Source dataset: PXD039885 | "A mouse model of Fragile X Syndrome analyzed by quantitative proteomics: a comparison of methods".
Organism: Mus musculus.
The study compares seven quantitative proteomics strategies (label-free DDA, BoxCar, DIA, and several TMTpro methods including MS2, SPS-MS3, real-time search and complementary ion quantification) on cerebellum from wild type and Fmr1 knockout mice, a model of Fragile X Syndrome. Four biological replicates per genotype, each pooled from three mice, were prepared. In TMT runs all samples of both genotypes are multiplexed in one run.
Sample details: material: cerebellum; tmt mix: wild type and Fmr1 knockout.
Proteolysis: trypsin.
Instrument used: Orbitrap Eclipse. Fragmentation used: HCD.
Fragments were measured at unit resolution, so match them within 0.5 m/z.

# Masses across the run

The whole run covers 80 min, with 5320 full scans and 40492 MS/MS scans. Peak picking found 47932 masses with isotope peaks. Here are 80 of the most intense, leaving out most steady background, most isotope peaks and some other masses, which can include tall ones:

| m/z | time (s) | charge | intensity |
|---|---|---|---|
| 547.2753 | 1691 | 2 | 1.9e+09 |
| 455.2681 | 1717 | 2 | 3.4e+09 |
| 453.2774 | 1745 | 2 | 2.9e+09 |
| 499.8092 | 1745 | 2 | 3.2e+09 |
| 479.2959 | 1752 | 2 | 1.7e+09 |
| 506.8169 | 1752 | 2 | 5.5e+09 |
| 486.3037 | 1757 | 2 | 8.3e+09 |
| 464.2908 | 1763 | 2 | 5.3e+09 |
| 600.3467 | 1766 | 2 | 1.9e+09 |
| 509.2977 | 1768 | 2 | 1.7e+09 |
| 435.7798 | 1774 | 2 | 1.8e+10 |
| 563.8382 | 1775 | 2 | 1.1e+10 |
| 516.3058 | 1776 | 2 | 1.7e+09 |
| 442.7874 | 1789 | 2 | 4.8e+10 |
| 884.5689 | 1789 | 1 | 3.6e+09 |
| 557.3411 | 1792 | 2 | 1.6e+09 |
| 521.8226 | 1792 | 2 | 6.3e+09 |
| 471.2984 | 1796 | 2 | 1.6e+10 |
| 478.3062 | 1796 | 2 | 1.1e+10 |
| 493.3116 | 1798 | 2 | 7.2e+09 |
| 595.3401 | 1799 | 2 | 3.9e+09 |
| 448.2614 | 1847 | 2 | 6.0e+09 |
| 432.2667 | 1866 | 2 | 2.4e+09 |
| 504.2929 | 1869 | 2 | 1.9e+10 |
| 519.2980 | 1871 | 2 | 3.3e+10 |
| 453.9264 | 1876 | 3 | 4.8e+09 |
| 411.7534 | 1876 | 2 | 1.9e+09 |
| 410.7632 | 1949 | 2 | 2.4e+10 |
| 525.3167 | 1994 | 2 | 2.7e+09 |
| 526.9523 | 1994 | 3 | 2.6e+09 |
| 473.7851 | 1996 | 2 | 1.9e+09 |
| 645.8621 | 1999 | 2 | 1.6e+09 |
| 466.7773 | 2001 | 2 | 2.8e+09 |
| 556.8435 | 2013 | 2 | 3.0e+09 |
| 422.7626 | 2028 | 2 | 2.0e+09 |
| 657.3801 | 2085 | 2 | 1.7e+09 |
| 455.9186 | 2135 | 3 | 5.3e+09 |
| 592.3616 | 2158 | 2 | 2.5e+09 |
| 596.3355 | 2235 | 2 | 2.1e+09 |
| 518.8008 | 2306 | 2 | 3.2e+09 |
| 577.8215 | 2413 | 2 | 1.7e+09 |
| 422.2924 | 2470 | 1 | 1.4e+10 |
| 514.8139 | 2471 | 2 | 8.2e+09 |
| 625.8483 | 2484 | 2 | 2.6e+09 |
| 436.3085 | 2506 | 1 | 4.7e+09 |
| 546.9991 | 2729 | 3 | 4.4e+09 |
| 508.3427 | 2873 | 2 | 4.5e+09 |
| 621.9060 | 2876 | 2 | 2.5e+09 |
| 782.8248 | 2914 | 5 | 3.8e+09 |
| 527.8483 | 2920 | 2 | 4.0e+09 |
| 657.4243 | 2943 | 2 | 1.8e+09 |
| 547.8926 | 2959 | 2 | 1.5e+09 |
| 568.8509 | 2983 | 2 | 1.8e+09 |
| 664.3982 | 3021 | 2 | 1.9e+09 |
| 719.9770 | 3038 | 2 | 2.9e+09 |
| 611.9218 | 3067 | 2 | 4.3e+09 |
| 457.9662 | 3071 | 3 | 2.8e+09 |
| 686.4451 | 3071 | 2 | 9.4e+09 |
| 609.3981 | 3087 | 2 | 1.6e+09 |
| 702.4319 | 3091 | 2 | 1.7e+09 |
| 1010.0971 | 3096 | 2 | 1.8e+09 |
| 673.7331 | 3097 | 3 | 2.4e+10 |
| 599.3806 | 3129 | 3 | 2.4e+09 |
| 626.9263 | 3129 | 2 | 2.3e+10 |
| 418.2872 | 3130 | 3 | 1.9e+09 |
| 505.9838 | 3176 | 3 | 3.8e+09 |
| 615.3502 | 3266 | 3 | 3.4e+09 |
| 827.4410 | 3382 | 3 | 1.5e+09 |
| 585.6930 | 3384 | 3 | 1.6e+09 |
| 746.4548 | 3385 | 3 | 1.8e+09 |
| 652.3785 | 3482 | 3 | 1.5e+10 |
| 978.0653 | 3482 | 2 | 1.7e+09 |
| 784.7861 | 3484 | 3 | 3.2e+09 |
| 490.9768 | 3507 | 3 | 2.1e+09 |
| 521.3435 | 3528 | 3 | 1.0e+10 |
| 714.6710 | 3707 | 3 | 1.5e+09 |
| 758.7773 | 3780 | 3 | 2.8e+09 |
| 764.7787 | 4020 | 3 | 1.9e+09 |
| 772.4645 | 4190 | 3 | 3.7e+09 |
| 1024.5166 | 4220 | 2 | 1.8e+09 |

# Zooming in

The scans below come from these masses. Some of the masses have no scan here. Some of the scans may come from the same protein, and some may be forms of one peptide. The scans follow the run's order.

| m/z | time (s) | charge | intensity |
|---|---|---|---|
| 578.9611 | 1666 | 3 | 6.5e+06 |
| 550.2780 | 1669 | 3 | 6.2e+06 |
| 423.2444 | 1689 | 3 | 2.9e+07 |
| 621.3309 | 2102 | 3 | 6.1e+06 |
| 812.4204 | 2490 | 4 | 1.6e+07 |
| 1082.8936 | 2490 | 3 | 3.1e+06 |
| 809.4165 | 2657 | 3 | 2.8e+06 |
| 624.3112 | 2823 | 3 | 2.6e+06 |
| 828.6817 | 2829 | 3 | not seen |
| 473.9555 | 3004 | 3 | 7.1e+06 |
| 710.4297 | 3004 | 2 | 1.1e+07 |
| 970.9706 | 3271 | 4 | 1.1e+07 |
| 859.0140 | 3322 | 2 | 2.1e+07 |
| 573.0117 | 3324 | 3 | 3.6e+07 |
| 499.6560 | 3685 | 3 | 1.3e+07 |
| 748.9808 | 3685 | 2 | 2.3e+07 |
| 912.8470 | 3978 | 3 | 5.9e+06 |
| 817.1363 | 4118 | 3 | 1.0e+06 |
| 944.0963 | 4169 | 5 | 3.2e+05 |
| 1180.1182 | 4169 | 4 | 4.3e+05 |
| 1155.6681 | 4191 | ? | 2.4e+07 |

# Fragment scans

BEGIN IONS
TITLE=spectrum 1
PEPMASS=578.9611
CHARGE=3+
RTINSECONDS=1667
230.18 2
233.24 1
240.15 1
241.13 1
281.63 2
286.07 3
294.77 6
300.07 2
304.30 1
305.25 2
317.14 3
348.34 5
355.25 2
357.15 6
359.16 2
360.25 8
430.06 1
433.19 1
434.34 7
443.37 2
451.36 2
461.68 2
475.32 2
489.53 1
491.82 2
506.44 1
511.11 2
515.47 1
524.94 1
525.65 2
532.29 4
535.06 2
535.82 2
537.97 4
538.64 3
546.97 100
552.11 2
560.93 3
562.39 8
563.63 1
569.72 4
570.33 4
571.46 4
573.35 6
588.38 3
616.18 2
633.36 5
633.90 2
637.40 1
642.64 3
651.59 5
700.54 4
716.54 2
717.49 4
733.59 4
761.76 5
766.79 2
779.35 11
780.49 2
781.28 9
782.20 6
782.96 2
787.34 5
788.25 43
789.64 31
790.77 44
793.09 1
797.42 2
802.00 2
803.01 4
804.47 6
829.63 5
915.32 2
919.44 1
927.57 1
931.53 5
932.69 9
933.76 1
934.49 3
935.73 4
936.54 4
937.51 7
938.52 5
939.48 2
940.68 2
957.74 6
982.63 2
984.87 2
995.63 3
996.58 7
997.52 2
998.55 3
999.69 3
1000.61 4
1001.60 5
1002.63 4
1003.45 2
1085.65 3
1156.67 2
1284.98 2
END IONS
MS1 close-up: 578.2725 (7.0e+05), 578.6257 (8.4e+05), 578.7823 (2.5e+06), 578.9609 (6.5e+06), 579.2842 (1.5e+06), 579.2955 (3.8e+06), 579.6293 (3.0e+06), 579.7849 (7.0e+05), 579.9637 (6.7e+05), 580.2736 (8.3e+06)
Peaks accounted for: {"b1": 434.34, "b2": 562.39, "y4-H2O": 570.33, "y4": 588.38, "b3": 633.36, "y10++": 651.59, "b9++": 716.54, "y5": 717.49, "b10++": 781.28}
Putative peptide: [TMTpro]-EQAQQEEQRER
Confidence: 99%
Protein: Transcription factor EB (Tfeb, Q9R210)

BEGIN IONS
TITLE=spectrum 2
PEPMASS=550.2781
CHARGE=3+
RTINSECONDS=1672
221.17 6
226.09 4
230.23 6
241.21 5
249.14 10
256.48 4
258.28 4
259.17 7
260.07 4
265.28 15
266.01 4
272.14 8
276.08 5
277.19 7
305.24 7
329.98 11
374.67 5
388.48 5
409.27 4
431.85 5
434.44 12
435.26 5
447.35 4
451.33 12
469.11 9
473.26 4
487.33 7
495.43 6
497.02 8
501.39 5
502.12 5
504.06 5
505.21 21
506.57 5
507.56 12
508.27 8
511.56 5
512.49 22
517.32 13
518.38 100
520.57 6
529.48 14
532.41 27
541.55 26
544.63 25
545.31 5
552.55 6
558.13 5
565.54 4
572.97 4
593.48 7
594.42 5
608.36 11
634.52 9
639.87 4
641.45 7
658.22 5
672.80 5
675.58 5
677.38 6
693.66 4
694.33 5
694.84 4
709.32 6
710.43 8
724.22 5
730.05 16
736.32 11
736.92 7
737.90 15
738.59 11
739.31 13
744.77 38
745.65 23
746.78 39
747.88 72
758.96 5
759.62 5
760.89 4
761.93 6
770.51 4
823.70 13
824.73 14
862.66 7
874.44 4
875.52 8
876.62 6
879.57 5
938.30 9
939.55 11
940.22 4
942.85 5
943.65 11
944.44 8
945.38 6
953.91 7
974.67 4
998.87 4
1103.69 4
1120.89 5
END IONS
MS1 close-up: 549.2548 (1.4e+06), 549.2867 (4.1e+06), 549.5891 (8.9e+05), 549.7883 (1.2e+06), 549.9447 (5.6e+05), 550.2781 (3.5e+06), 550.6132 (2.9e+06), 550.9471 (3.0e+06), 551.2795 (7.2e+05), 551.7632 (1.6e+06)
Peaks accounted for: {"y4++": 265.28, "y5++": 329.98, "b1": 434.44, "y7++": 451.33, "b2": 505.21, "y4": 529.48, "precursor-H2O+++": 544.63, "y10++": 608.36, "b3": 634.52, "b10++": 737.90}
Putative peptide: [TMTpro]-EAENNEEPTRR
Confidence: 99%
Protein: Voltage-dependent N-type calcium channel subunit alpha-1B (Cacna1b, O55017)

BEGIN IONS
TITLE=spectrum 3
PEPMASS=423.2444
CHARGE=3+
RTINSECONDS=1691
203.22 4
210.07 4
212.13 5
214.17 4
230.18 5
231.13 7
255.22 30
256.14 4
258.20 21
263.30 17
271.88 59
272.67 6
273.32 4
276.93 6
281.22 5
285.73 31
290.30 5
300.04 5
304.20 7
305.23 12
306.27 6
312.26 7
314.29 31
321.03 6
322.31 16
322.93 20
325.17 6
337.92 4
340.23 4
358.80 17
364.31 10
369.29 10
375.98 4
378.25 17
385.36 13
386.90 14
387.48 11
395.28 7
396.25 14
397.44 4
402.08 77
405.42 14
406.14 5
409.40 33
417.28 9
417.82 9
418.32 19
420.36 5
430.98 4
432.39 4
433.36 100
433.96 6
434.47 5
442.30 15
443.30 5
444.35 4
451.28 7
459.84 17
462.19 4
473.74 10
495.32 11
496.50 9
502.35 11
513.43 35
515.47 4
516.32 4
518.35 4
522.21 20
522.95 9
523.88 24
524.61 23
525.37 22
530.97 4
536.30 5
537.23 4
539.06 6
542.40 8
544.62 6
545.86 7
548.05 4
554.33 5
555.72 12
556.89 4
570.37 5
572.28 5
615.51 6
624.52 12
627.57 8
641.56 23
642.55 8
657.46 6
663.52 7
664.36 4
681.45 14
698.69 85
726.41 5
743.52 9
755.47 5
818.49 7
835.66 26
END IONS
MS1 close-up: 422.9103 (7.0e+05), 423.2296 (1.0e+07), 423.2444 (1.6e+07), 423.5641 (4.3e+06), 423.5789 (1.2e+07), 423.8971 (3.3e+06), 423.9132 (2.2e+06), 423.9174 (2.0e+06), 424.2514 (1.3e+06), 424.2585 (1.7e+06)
Peaks accounted for: {"b2++": 285.73, "b3++": 314.29, "b4++": 378.25, "y3": 385.36, "a1": 405.42, "y7++": 418.32, "b1": 433.36, "b5++": 442.30, "y4": 513.43, "b2": 570.37, "b3": 627.57, "y5": 641.56, "y5 13C": 642.55, "y6": 698.69, "b4": 755.47, "y7": 835.66}
Putative peptide: [TMTpro]-QHGQQLPR
Confidence: 99%
Protein: Metabotropic glycine receptor (Gpr158, Q8C419)

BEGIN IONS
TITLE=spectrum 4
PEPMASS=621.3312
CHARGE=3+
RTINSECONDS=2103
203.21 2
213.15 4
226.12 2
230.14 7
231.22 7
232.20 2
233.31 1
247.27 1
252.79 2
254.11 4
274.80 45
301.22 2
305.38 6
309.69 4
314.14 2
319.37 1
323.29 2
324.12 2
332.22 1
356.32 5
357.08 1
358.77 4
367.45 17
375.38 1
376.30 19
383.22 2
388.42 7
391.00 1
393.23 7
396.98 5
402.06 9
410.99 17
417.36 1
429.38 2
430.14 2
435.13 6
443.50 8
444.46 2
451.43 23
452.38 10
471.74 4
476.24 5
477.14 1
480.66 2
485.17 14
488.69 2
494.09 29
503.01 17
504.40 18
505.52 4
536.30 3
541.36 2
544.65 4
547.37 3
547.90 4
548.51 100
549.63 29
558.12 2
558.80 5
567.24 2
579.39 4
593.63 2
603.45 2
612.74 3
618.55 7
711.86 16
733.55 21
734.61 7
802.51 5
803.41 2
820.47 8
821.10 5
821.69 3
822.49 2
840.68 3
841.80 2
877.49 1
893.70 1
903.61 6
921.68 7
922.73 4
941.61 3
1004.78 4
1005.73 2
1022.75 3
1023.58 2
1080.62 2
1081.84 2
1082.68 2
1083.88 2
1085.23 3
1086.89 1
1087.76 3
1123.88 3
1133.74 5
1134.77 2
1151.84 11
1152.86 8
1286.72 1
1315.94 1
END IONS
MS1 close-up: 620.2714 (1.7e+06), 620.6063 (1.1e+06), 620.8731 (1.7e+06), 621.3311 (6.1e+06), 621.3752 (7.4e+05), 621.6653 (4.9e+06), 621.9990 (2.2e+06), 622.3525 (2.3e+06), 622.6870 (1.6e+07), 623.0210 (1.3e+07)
Peaks accounted for: {"y2++": 274.80, "b4++": 367.45, "b1": 376.30, "b5-H2O++": 402.06, "b5++": 410.99, "y1": 451.43, "b7-H2O++": 503.01, "b2": 504.40, "b2 13C": 505.52, "y2": 548.51, "y2 13C": 549.63, "b3": 618.55, "y3": 711.86, "b4": 733.55, "b4 13C": 734.61, "b5-H2O": 802.51, "b5-H2O 13C": 803.41, "b5": 820.47, "y4": 840.68, "y4 13C": 841.80, "b6-H2O": 903.61, "b6": 921.68, "b6 13C": 922.73, "y5": 941.61, "b7": 1022.75, "b8": 1151.84, "b8 13C": 1152.86}
Putative peptide: [TMTpro]-AQNDSTTEYPK[TMTpro]
Confidence: 99%
Protein: UDP-N-acetylglucosamine transferase subunit ALG14 (Alg14, Q9D081)

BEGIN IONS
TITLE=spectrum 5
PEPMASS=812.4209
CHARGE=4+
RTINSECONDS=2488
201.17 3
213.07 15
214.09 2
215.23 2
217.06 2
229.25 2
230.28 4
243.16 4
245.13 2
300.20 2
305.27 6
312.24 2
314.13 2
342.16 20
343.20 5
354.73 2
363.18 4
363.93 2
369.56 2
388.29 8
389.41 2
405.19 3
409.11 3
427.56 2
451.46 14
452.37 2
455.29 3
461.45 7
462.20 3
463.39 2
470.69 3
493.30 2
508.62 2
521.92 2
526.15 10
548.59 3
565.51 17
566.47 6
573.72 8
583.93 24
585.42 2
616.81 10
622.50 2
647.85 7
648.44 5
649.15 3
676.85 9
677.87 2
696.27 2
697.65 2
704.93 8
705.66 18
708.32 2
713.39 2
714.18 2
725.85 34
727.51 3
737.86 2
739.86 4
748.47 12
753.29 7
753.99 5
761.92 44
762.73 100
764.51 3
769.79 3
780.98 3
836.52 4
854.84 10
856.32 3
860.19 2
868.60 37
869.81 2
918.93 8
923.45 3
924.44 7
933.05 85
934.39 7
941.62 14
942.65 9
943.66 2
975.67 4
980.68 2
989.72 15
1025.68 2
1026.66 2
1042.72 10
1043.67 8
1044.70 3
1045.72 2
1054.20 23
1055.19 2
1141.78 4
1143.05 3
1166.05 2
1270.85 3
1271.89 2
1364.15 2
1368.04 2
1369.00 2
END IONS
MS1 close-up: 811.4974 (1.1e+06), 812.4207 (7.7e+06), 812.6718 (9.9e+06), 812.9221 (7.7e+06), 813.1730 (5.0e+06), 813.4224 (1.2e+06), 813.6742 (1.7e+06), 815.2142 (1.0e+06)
Peaks accounted for: {"y1": 451.46, "y1 13C": 452.37, "b3++": 461.45, "b4++": 526.15, "y2": 565.51, "y2 13C": 566.47, "b7++": 676.85, "b9++": 761.92, "y5": 941.62, "y5 13C": 942.65, "y6": 1042.72, "y6 13C": 1043.67, "y7": 1141.78, "y8": 1270.85, "y8 13C": 1271.89}
Putative peptide: [TMTpro]-K[TMTpro]AIEDEGGNPDEIEVTSEC[Carbamidomethyl]NK[TMTpro]
Confidence: 99%
Protein: Scaffold attachment factor B1 (Safb, D3YXK2)

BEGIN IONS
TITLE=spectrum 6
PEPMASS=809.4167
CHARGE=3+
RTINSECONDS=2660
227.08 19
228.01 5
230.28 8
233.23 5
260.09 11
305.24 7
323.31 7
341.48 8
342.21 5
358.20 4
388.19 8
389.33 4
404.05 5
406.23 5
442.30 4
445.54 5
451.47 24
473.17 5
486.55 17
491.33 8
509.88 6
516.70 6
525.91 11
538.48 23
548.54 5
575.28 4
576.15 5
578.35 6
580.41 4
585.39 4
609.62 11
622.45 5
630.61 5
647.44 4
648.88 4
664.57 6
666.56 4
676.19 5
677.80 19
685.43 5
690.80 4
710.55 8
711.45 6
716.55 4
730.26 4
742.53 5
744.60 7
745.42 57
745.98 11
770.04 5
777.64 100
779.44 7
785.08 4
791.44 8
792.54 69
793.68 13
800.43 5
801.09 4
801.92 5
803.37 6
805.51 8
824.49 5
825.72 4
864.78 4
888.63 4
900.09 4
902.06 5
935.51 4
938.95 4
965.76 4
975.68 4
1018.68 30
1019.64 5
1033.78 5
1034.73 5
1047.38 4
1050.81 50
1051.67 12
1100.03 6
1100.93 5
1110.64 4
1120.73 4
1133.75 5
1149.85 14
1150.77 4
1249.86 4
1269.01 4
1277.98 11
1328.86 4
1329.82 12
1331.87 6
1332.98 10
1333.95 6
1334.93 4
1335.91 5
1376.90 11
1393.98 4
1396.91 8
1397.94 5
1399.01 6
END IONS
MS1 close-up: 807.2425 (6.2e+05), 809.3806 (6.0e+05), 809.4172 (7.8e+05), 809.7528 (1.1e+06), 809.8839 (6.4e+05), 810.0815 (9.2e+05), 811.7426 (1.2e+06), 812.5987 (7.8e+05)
Peaks accounted for: {"y1": 451.47, "y7++": 525.91, "y2": 538.48, "y3": 609.62, "b4": 677.80, "y4": 710.55, "b5": 792.54, "b5 13C": 793.68, "b7": 1018.68, "b7 13C": 1019.64, "y7": 1050.81, "y7 13C": 1051.67, "y8 or b8": 1149.85, "y9": 1277.98, "b10": 1376.90}
Putative peptide: [TMTpro]-ADSVDPEMQVPENTASK[TMTpro]
Confidence: 99%
Protein: Nuclear receptor corepressor 1 (Ncor1, Q60974)

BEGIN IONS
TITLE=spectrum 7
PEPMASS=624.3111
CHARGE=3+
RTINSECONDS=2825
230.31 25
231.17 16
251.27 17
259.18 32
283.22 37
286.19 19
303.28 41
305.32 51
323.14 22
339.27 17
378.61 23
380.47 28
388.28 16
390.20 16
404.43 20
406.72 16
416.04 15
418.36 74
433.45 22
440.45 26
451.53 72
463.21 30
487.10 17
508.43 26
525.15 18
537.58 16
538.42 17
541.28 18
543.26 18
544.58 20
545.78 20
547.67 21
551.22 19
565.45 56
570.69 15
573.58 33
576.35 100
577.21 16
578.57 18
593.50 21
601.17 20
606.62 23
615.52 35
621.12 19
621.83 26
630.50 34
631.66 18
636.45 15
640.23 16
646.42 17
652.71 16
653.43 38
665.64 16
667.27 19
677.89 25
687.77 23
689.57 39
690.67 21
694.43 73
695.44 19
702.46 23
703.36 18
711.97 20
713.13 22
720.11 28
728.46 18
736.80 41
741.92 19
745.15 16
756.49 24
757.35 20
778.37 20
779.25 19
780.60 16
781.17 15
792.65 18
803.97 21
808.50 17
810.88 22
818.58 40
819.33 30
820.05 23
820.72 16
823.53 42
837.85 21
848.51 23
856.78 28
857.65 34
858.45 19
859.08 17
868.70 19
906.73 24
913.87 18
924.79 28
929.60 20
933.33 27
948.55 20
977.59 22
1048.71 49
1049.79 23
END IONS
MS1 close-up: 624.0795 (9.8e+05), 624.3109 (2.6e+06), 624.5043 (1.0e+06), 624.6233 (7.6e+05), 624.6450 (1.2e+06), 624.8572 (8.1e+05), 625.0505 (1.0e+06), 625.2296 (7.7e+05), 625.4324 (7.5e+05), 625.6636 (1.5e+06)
Peaks accounted for: {"y2": 303.28, "b1": 418.36, "y8++": 525.15, "b2": 565.45, "y4": 576.35, "y4 13C": 577.21, "y5": 689.57, "y5 13C": 690.67, "b3": 694.43, "b3 13C": 695.44, "b9++": 728.46, "y6": 818.58, "b4": 823.53, "y8": 1048.71, "y8 13C": 1049.79}
Putative peptide: [TMTpro]-LM[Oxidation]EETEELC[Carbamidomethyl]LQR
Confidence: 99%
Protein: Pleckstrin homology domain-containing family D member 1 (Plekhd1, B2RPU2)

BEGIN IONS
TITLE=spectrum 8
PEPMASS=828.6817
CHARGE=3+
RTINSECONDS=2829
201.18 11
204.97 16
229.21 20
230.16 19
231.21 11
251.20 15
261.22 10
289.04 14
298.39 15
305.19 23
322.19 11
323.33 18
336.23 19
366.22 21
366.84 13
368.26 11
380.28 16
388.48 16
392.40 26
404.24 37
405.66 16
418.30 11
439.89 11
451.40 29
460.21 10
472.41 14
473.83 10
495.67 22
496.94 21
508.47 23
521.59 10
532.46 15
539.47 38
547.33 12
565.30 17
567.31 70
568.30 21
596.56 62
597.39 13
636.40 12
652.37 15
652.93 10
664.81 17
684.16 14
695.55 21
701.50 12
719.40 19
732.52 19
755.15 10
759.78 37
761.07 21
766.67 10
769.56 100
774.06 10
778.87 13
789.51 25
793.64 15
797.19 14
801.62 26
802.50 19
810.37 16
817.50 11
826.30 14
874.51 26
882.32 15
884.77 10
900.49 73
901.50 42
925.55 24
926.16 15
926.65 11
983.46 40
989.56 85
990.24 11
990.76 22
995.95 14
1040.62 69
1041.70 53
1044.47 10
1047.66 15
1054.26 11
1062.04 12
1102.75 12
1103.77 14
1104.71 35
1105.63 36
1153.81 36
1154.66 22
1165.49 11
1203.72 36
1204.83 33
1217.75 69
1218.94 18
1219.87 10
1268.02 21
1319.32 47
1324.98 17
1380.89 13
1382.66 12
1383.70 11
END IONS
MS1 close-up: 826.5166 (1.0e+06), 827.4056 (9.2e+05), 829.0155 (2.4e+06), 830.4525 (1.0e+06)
Peaks accounted for: {"b1": 392.40, "y4": 404.24, "b2": 539.47, "y5": 567.31, "y5 13C": 568.30, "b3": 596.56, "b3 13C": 597.39, "b10++": 719.40, "y7": 769.56, "b5": 874.51, "y8": 900.49, "y8 13C": 901.50, "b6": 989.56, "y9": 1047.66, "b7": 1102.75, "y10": 1104.71, "b8": 1217.75, "b8 13C": 1218.94, "b9": 1380.89, "y12": 1382.66, "y12 13C": 1383.70}
Putative peptide: [TMTpro]-SM[Oxidation]GYDDLDYGM[Oxidation]MSDYGTAR
Confidence: 85%
Competing matches: [TMTpro]-SM[Oxidation]GYDDLDYGMM[Oxidation]SDYGTAR 10%
Protein: Catenin delta-1 (Ctnnd1, P30999)

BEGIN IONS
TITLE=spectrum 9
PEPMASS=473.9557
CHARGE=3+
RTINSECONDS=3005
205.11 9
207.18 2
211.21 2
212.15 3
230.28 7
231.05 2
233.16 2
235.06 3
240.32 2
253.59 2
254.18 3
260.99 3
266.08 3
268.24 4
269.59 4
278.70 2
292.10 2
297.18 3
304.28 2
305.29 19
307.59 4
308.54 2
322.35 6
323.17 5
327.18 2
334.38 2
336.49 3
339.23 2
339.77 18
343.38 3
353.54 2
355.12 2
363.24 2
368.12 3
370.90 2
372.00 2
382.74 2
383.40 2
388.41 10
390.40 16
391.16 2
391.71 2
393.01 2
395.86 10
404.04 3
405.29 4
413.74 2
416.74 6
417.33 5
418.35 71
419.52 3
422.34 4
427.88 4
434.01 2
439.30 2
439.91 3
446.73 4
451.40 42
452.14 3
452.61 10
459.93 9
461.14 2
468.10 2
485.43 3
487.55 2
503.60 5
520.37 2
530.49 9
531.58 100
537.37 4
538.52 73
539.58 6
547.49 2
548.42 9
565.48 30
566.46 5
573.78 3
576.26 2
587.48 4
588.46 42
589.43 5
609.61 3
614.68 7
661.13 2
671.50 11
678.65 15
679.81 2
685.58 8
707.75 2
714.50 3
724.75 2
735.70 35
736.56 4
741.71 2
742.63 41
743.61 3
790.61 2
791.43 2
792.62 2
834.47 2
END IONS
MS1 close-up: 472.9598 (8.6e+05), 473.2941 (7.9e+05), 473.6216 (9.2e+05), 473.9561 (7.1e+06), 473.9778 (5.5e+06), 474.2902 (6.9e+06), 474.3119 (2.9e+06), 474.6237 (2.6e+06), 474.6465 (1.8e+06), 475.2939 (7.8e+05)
Peaks accounted for: {"a1": 390.40, "b1": 418.35, "b1 13C": 419.52, "y1": 451.40, "b2": 531.58, "y2": 538.52, "y2 13C": 539.58, "b3": 678.65, "b3 13C": 679.81, "y3": 685.58, "b4": 735.70, "b4 13C": 736.56, "y4": 742.63, "y4 13C": 743.61}
Putative peptide: [TMTpro]-IIM[Oxidation]GFSK[TMTpro]
Confidence: 99%
Protein: Very-long-chain 3-oxoacyl-CoA reductase (Hsd17b12, O70503)

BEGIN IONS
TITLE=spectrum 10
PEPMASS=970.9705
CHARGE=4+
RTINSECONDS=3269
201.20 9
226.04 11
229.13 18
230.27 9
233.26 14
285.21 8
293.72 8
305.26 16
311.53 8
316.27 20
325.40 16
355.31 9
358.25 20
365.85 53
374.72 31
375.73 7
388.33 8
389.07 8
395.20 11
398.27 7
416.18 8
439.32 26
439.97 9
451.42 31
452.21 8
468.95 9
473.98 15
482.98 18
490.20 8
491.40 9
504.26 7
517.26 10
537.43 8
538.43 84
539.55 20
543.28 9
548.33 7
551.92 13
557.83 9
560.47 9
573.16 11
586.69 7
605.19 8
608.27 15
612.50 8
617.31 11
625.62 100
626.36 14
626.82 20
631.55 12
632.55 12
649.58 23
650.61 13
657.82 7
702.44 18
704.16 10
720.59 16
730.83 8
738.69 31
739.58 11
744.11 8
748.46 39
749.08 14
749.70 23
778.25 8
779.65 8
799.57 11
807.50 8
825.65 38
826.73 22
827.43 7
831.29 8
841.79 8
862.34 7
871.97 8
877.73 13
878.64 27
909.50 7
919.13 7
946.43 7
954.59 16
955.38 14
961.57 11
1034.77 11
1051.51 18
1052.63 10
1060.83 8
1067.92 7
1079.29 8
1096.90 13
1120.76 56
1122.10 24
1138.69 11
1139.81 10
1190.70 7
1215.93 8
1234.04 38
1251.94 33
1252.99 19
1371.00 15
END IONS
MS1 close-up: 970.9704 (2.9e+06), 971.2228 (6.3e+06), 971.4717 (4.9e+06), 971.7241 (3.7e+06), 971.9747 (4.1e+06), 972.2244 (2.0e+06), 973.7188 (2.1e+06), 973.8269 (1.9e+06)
Peaks accounted for: {"y1": 451.42, "y2": 538.43, "y2 13C": 539.55, "b2": 548.33, "y3": 625.62, "b3-H2O": 631.55, "b3": 649.58, "b3 13C": 650.61, "y4-H2O or a4": 720.59, "y4": 738.69, "y4 13C": 739.58, "b4": 748.46, "y5": 825.65, "y5 13C": 826.73, "b5": 877.73, "y6": 954.59, "b7": 1051.51, "b7 13C": 1052.63, "y7": 1067.92, "b8-H2O": 1120.76, "b8": 1138.69, "b8 13C": 1139.81, "b9": 1251.94, "b9 13C": 1252.99}
Putative peptide: [TMTpro]-DQTVESSSLPMESQEEEATENSTLESLSSK[TMTpro]
Confidence: 99%
Protein: Metabotropic glycine receptor (Gpr158, Q8C419)

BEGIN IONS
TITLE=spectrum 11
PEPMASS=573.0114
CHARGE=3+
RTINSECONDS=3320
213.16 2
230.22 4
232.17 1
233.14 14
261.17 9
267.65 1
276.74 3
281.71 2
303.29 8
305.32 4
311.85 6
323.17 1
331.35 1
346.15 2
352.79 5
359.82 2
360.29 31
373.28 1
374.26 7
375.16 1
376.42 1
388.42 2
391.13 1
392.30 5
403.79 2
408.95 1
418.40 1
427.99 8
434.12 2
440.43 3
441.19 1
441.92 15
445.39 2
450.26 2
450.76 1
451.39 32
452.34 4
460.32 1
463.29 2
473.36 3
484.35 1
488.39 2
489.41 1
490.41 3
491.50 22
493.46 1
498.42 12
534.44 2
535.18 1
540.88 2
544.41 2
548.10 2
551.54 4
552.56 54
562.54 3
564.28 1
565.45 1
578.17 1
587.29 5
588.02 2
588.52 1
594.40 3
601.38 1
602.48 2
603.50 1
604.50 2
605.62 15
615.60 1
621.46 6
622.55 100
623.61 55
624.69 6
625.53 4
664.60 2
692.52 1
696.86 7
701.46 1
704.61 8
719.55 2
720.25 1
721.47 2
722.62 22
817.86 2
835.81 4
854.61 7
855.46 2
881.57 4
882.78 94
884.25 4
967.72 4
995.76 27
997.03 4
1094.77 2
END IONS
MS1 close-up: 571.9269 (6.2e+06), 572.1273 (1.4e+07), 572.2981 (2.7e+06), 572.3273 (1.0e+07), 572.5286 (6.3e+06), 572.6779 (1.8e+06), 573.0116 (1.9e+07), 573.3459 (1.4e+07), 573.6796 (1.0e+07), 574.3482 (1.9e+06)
Peaks accounted for: {"b4++": 360.29, "b5++": 441.92, "y1": 451.39, "y1 13C": 452.34, "b2": 491.50, "b6++": 498.42, "b7++": 548.10, "y2": 552.56, "b3-H2O": 604.50, "b3": 622.55, "y3": 623.61, "y3 13C": 624.69, "y4-H2O": 704.61, "b4": 719.55, "y4": 722.62, "y5": 835.81, "b5": 882.78, "b6": 995.76, "b7": 1094.77}
Putative peptide: [TMTpro]-SVMPYLVATK[TMTpro]
Confidence: 99%
Protein: Very-long-chain 3-oxoacyl-CoA reductase (Hsd17b12, O70503)

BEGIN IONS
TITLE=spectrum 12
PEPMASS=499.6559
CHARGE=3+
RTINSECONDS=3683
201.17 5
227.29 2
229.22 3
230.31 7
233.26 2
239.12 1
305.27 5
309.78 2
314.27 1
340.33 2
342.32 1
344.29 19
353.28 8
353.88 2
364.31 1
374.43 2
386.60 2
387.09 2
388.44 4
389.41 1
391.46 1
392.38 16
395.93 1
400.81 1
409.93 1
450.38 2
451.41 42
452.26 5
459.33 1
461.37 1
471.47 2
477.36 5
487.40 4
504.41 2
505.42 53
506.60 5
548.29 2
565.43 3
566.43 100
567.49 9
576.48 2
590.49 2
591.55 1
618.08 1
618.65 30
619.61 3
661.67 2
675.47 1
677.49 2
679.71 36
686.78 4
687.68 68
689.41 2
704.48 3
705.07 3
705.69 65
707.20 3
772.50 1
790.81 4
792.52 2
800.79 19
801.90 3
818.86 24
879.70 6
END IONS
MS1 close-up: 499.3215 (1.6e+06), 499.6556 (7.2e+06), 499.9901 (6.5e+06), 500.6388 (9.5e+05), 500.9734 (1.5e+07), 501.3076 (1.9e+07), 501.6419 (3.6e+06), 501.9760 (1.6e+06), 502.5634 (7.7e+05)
Peaks accounted for: {"b4-H2O++": 344.29, "b1": 392.38, "y1": 451.41, "y1 13C": 452.26, "b2-H2O": 487.40, "b2": 505.42, "b2 13C": 506.60, "y2": 566.43, "y2 13C": 567.49, "b3": 618.65, "b3 13C": 619.61, "y3": 679.71, "b4": 705.69, "y4": 792.52, "b5-H2O": 800.79, "b5-H2O 13C": 801.90, "b5": 818.86, "y5": 879.70}
Putative peptide: [TMTpro]-SIISLLDK[TMTpro]
Confidence: 90%
Competing matches: [TMTpro]-SLLSILDK[TMTpro] 10%
Protein: Ryanodine receptor 2 (Ryr2, E9Q401) (or a close relative)

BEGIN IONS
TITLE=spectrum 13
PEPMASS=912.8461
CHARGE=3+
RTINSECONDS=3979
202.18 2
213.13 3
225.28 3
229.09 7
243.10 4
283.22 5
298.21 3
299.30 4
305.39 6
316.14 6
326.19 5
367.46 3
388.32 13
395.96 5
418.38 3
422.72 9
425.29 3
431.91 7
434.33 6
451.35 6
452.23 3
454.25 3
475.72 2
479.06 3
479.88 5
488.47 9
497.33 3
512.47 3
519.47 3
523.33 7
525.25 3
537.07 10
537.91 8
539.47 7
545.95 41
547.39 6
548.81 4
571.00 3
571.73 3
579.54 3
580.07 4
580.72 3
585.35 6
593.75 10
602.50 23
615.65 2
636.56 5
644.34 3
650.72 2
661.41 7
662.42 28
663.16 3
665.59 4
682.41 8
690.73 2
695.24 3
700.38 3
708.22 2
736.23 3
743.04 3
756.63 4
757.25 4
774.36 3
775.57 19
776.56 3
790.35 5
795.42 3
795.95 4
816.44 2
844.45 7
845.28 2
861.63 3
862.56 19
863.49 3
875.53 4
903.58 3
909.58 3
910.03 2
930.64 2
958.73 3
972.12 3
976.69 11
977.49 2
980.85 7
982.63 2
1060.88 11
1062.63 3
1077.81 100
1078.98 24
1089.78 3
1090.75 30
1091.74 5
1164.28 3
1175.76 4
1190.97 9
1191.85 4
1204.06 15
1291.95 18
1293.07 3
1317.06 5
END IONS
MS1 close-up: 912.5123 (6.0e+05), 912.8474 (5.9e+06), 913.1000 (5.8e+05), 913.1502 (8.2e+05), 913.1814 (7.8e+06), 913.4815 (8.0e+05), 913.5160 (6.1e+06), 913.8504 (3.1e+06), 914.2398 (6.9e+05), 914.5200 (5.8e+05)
Peaks accounted for: {"b4++": 388.32, "b1": 434.33, "y4": 512.47, "a2": 519.47, "b7++": 545.95, "b2": 547.39, "b8++": 602.50, "b3": 662.42, "b4": 775.57, "b4 13C": 776.56, "b5": 862.56, "b5 13C": 863.49, "y8": 909.58, "b6": 976.69, "y9": 980.85, "y10-NH3": 1060.88, "y10": 1077.81, "y10 13C": 1078.98, "b7": 1090.75, "b7 13C": 1091.74, "y11": 1190.97, "y11 13C": 1191.85, "b8": 1204.06, "y12": 1291.95, "y12 13C": 1293.07}
Putative peptide: [TMTpro]-ELDLSNNLLETLPANLGLSHLR
Confidence: 99%
Protein: Leucine-rich repeat and WD repeat-containing protein 1 (LRWD1, Q8BUI3)

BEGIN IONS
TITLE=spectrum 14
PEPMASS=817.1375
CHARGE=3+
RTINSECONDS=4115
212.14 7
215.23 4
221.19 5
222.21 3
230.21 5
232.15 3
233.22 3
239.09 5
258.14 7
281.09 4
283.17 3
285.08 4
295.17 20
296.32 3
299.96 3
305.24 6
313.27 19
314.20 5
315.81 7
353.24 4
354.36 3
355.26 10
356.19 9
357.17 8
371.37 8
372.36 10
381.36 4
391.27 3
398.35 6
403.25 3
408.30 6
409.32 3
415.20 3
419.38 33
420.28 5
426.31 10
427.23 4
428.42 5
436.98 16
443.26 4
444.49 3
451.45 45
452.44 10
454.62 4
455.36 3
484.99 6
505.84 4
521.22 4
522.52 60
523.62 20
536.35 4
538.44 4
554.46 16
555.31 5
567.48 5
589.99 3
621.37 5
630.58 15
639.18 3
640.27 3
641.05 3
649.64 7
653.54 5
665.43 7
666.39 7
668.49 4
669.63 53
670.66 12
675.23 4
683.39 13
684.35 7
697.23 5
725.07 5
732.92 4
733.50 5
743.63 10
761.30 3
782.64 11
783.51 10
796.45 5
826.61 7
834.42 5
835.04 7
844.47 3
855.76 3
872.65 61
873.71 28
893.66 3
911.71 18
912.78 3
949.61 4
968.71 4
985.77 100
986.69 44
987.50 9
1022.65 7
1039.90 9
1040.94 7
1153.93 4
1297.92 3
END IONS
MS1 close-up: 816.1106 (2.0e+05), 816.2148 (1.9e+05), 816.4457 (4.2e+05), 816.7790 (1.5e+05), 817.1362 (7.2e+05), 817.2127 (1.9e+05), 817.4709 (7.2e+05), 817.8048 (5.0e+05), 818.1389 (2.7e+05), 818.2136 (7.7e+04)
Peaks accounted for: {"b4++": 372.36, "b1": 419.38, "b1 13C": 420.28, "b5++": 436.98, "y1": 451.45, "y1 13C": 452.44, "y2": 522.52, "y2 13C": 523.62, "b3": 630.58, "y3": 669.63, "y3 13C": 670.66, "b4": 743.63, "y4": 782.64, "b5": 872.65, "b5 13C": 873.71, "y5-H2O": 893.66, "y5": 911.71, "y5 13C": 912.78, "b6-NH3": 968.71, "b6": 985.77, "b6 13C": 986.69, "y6": 1039.90, "y6 13C": 1040.94, "b9": 1297.92}
Putative peptide: [TMTpro]-NPNLEIPNTLQELFAK[TMTpro]
Confidence: 99%
Protein: General transcription factor 3C polypeptide 1 (Gtf3c1, Q8K284)

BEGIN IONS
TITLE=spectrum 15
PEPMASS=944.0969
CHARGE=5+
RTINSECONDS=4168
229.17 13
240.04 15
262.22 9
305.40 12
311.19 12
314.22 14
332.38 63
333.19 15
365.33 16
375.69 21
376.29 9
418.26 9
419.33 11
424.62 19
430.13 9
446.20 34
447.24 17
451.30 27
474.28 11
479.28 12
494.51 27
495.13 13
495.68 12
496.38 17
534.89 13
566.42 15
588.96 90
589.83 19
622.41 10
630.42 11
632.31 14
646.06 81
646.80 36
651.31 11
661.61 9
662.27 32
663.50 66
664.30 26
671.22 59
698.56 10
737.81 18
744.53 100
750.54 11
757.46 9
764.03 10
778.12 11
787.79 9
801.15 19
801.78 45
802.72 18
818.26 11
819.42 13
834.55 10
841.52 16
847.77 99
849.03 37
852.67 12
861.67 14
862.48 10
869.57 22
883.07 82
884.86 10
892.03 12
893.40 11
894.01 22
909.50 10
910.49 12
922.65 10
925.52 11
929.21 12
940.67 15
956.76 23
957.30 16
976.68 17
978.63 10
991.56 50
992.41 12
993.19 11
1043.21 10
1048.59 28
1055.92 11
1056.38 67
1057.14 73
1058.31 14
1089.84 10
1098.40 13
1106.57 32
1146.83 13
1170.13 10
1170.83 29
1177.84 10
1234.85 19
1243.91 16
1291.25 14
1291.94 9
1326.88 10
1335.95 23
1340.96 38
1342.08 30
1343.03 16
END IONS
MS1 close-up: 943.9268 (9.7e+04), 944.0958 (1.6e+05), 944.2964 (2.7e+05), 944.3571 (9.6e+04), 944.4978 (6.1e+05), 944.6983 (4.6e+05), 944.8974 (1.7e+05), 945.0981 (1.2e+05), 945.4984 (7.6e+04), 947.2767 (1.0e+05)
Peaks accounted for: {"y3++": 332.38, "b1": 418.26, "y1": 451.30, "y2": 566.42, "b5++": 588.96, "b3": 630.42, "b6++": 646.06, "y3": 663.50, "y10++": 671.22, "b4": 744.53, "y4": 750.54, "b9++": 801.15, "y5": 847.77, "y6": 976.68, "b12++": 991.56, "b13++": 1056.38, "y7": 1089.84, "y8": 1146.83, "y9": 1243.91, "y10": 1340.96, "y10 13C": 1342.08}
Putative peptide: [TMTpro]-LVLNK[TMTpro]NPVNYFAEVEQM[Oxidation]AFDPSNMPPGIEPSPDK[TMTpro]
Confidence: 75%
Competing matches: [TMTpro]-LVLNK[TMTpro]NPVNYFAEVEQMAFDPSNM[Oxidation]PPGIEPSPDK[TMTpro] 20%
Protein: Catalase (Cat, P24270)

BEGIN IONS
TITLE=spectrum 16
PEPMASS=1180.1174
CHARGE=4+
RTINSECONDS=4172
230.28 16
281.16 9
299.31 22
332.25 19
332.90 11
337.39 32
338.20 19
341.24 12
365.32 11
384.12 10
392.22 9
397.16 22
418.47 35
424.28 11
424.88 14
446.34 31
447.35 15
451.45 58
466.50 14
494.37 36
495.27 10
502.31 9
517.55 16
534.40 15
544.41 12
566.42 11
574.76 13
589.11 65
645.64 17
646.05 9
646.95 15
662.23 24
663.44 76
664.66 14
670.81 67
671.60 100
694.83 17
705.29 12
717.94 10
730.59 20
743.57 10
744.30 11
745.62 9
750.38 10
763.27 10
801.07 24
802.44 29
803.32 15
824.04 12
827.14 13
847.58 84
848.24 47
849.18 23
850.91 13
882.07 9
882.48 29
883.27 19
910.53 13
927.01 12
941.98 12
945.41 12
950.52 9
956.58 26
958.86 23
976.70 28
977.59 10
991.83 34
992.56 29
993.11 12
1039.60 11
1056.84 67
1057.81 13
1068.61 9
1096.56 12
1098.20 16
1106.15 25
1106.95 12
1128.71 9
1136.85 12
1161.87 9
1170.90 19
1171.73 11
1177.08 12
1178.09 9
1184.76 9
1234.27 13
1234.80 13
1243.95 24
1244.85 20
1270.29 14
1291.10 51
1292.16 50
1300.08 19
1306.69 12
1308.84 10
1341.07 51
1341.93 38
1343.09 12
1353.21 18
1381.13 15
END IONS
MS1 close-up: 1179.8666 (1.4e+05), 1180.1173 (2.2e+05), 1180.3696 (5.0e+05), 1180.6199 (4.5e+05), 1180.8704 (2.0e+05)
Peaks accounted for: {"b1": 418.47, "y1": 451.45, "b2": 517.55, "y2": 566.42, "y3": 663.44, "b4": 745.62, "y5": 847.58, "y6": 976.70, "y6 13C": 977.59, "b13++": 1056.84, "b15++": 1170.90, "b16++": 1234.80, "y9": 1243.95, "y9 13C": 1244.85, "y10": 1341.07, "y10 13C": 1341.93}
Putative peptide: [TMTpro]-LVLN[Deamidated]K[TMTpro]NPVNYFAEVEQMAFDPSNM[Oxidation]PPGIEPSPDK[TMTpro]
Confidence: 35%
Competing matches: [TMTpro]-LVLNK[TMTpro]N[Deamidated]PVNYFAEVEQMAFDPSNM[Oxidation]PPGIEPSPDK[TMTpro] 20%; [TMTpro]-LVLNK[TMTpro]NPVN[Deamidated]YFAEVEQMAFDPSNM[Oxidation]PPGIEPSPDK[TMTpro] 20%; [TMTpro]-LVLNK[TMTpro]NPVN[Deamidated]YFAEVEQM[Oxidation]AFDPSNMPPGIEPSPDK[TMTpro] 10%
Protein: Catalase (Cat, P24270)

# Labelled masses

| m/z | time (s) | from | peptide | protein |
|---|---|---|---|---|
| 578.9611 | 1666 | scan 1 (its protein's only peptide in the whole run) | [TMTpro]-EQAQQEEQRER | Tfeb (rests on one peptide) |
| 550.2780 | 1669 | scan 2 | [TMTpro]-EAENNEEPTRR | Cacna1b |
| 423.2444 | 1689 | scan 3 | [TMTpro]-QHGQQLPR | Gpr158 |
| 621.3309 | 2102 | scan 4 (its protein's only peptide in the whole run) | [TMTpro]-AQNDSTTEYPK[TMTpro] | Alg14 (rests on one peptide) |
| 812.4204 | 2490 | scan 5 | [TMTpro]-K[TMTpro]AIEDEGGNPDEIEVTSEC[Carbamidomethyl]NK[TMTpro] | Safb |
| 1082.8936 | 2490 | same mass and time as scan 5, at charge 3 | [TMTpro]-K[TMTpro]AIEDEGGNPDEIEVTSEC[Carbamidomethyl]NK[TMTpro] | Safb |
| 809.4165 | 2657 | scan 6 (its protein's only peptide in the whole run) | [TMTpro]-ADSVDPEMQVPENTASK[TMTpro] | Ncor1 (rests on one peptide) |
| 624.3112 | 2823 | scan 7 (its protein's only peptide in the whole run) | [TMTpro]-LM[Oxidation]EETEELC[Carbamidomethyl]LQR | Plekhd1 (rests on one peptide) |
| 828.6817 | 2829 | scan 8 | [TMTpro]-SM[Oxidation]GYDDLDYGM[Oxidation]MSDYGTAR (site uncertain) | Ctnnd1 |
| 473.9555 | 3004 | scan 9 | [TMTpro]-IIM[Oxidation]GFSK[TMTpro] | Hsd17b12 |
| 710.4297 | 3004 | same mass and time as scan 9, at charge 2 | [TMTpro]-IIM[Oxidation]GFSK[TMTpro] | Hsd17b12 |
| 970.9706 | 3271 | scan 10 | [TMTpro]-DQTVESSSLPMESQEEEATENSTLESLSSK[TMTpro] | Gpr158 |
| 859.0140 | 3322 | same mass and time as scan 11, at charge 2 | [TMTpro]-SVMPYLVATK[TMTpro] | Hsd17b12 |
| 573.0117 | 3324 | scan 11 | [TMTpro]-SVMPYLVATK[TMTpro] | Hsd17b12 |
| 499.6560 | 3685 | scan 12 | [TMTpro]-SIISLLDK[TMTpro] | Ryr2 (or a close relative) |
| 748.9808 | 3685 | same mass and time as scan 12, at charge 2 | [TMTpro]-SIISLLDK[TMTpro] | Ryr2 (or a close relative) |
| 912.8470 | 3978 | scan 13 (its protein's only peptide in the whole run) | [TMTpro]-ELDLSNNLLETLPANLGLSHLR | LRWD1 (rests on one peptide) |
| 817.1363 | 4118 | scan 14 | [TMTpro]-NPNLEIPNTLQELFAK[TMTpro] | Gtf3c1 |
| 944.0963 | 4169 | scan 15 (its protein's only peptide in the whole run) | [TMTpro]-LVLNK[TMTpro]NPVNYFAEVEQM[Oxidation]AFDPSNMPPGIEPSPDK[TMTpro] (site uncertain) | Cat (rests on one peptide) |
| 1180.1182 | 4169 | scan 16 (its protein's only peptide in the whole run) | [TMTpro]-LVLN[Deamidated]K[TMTpro]NPVNYFAEVEQMAFDPSNM[Oxidation]PPGIEPSPDK[TMTpro] (site uncertain) | Cat (rests on one peptide) |
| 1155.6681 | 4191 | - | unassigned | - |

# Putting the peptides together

- Scans 3 and 10: 2 peptides of Metabotropic glycine receptor (Gpr158, Q8C419). These scans cover residues 44-51 and 826-855 of its 1200 residues.
- Scans 9 and 11: 2 peptides of Very-long-chain 3-oxoacyl-CoA reductase (Hsd17b12, O70503). These scans cover residues 229-238 and 293-299 of its 312 residues.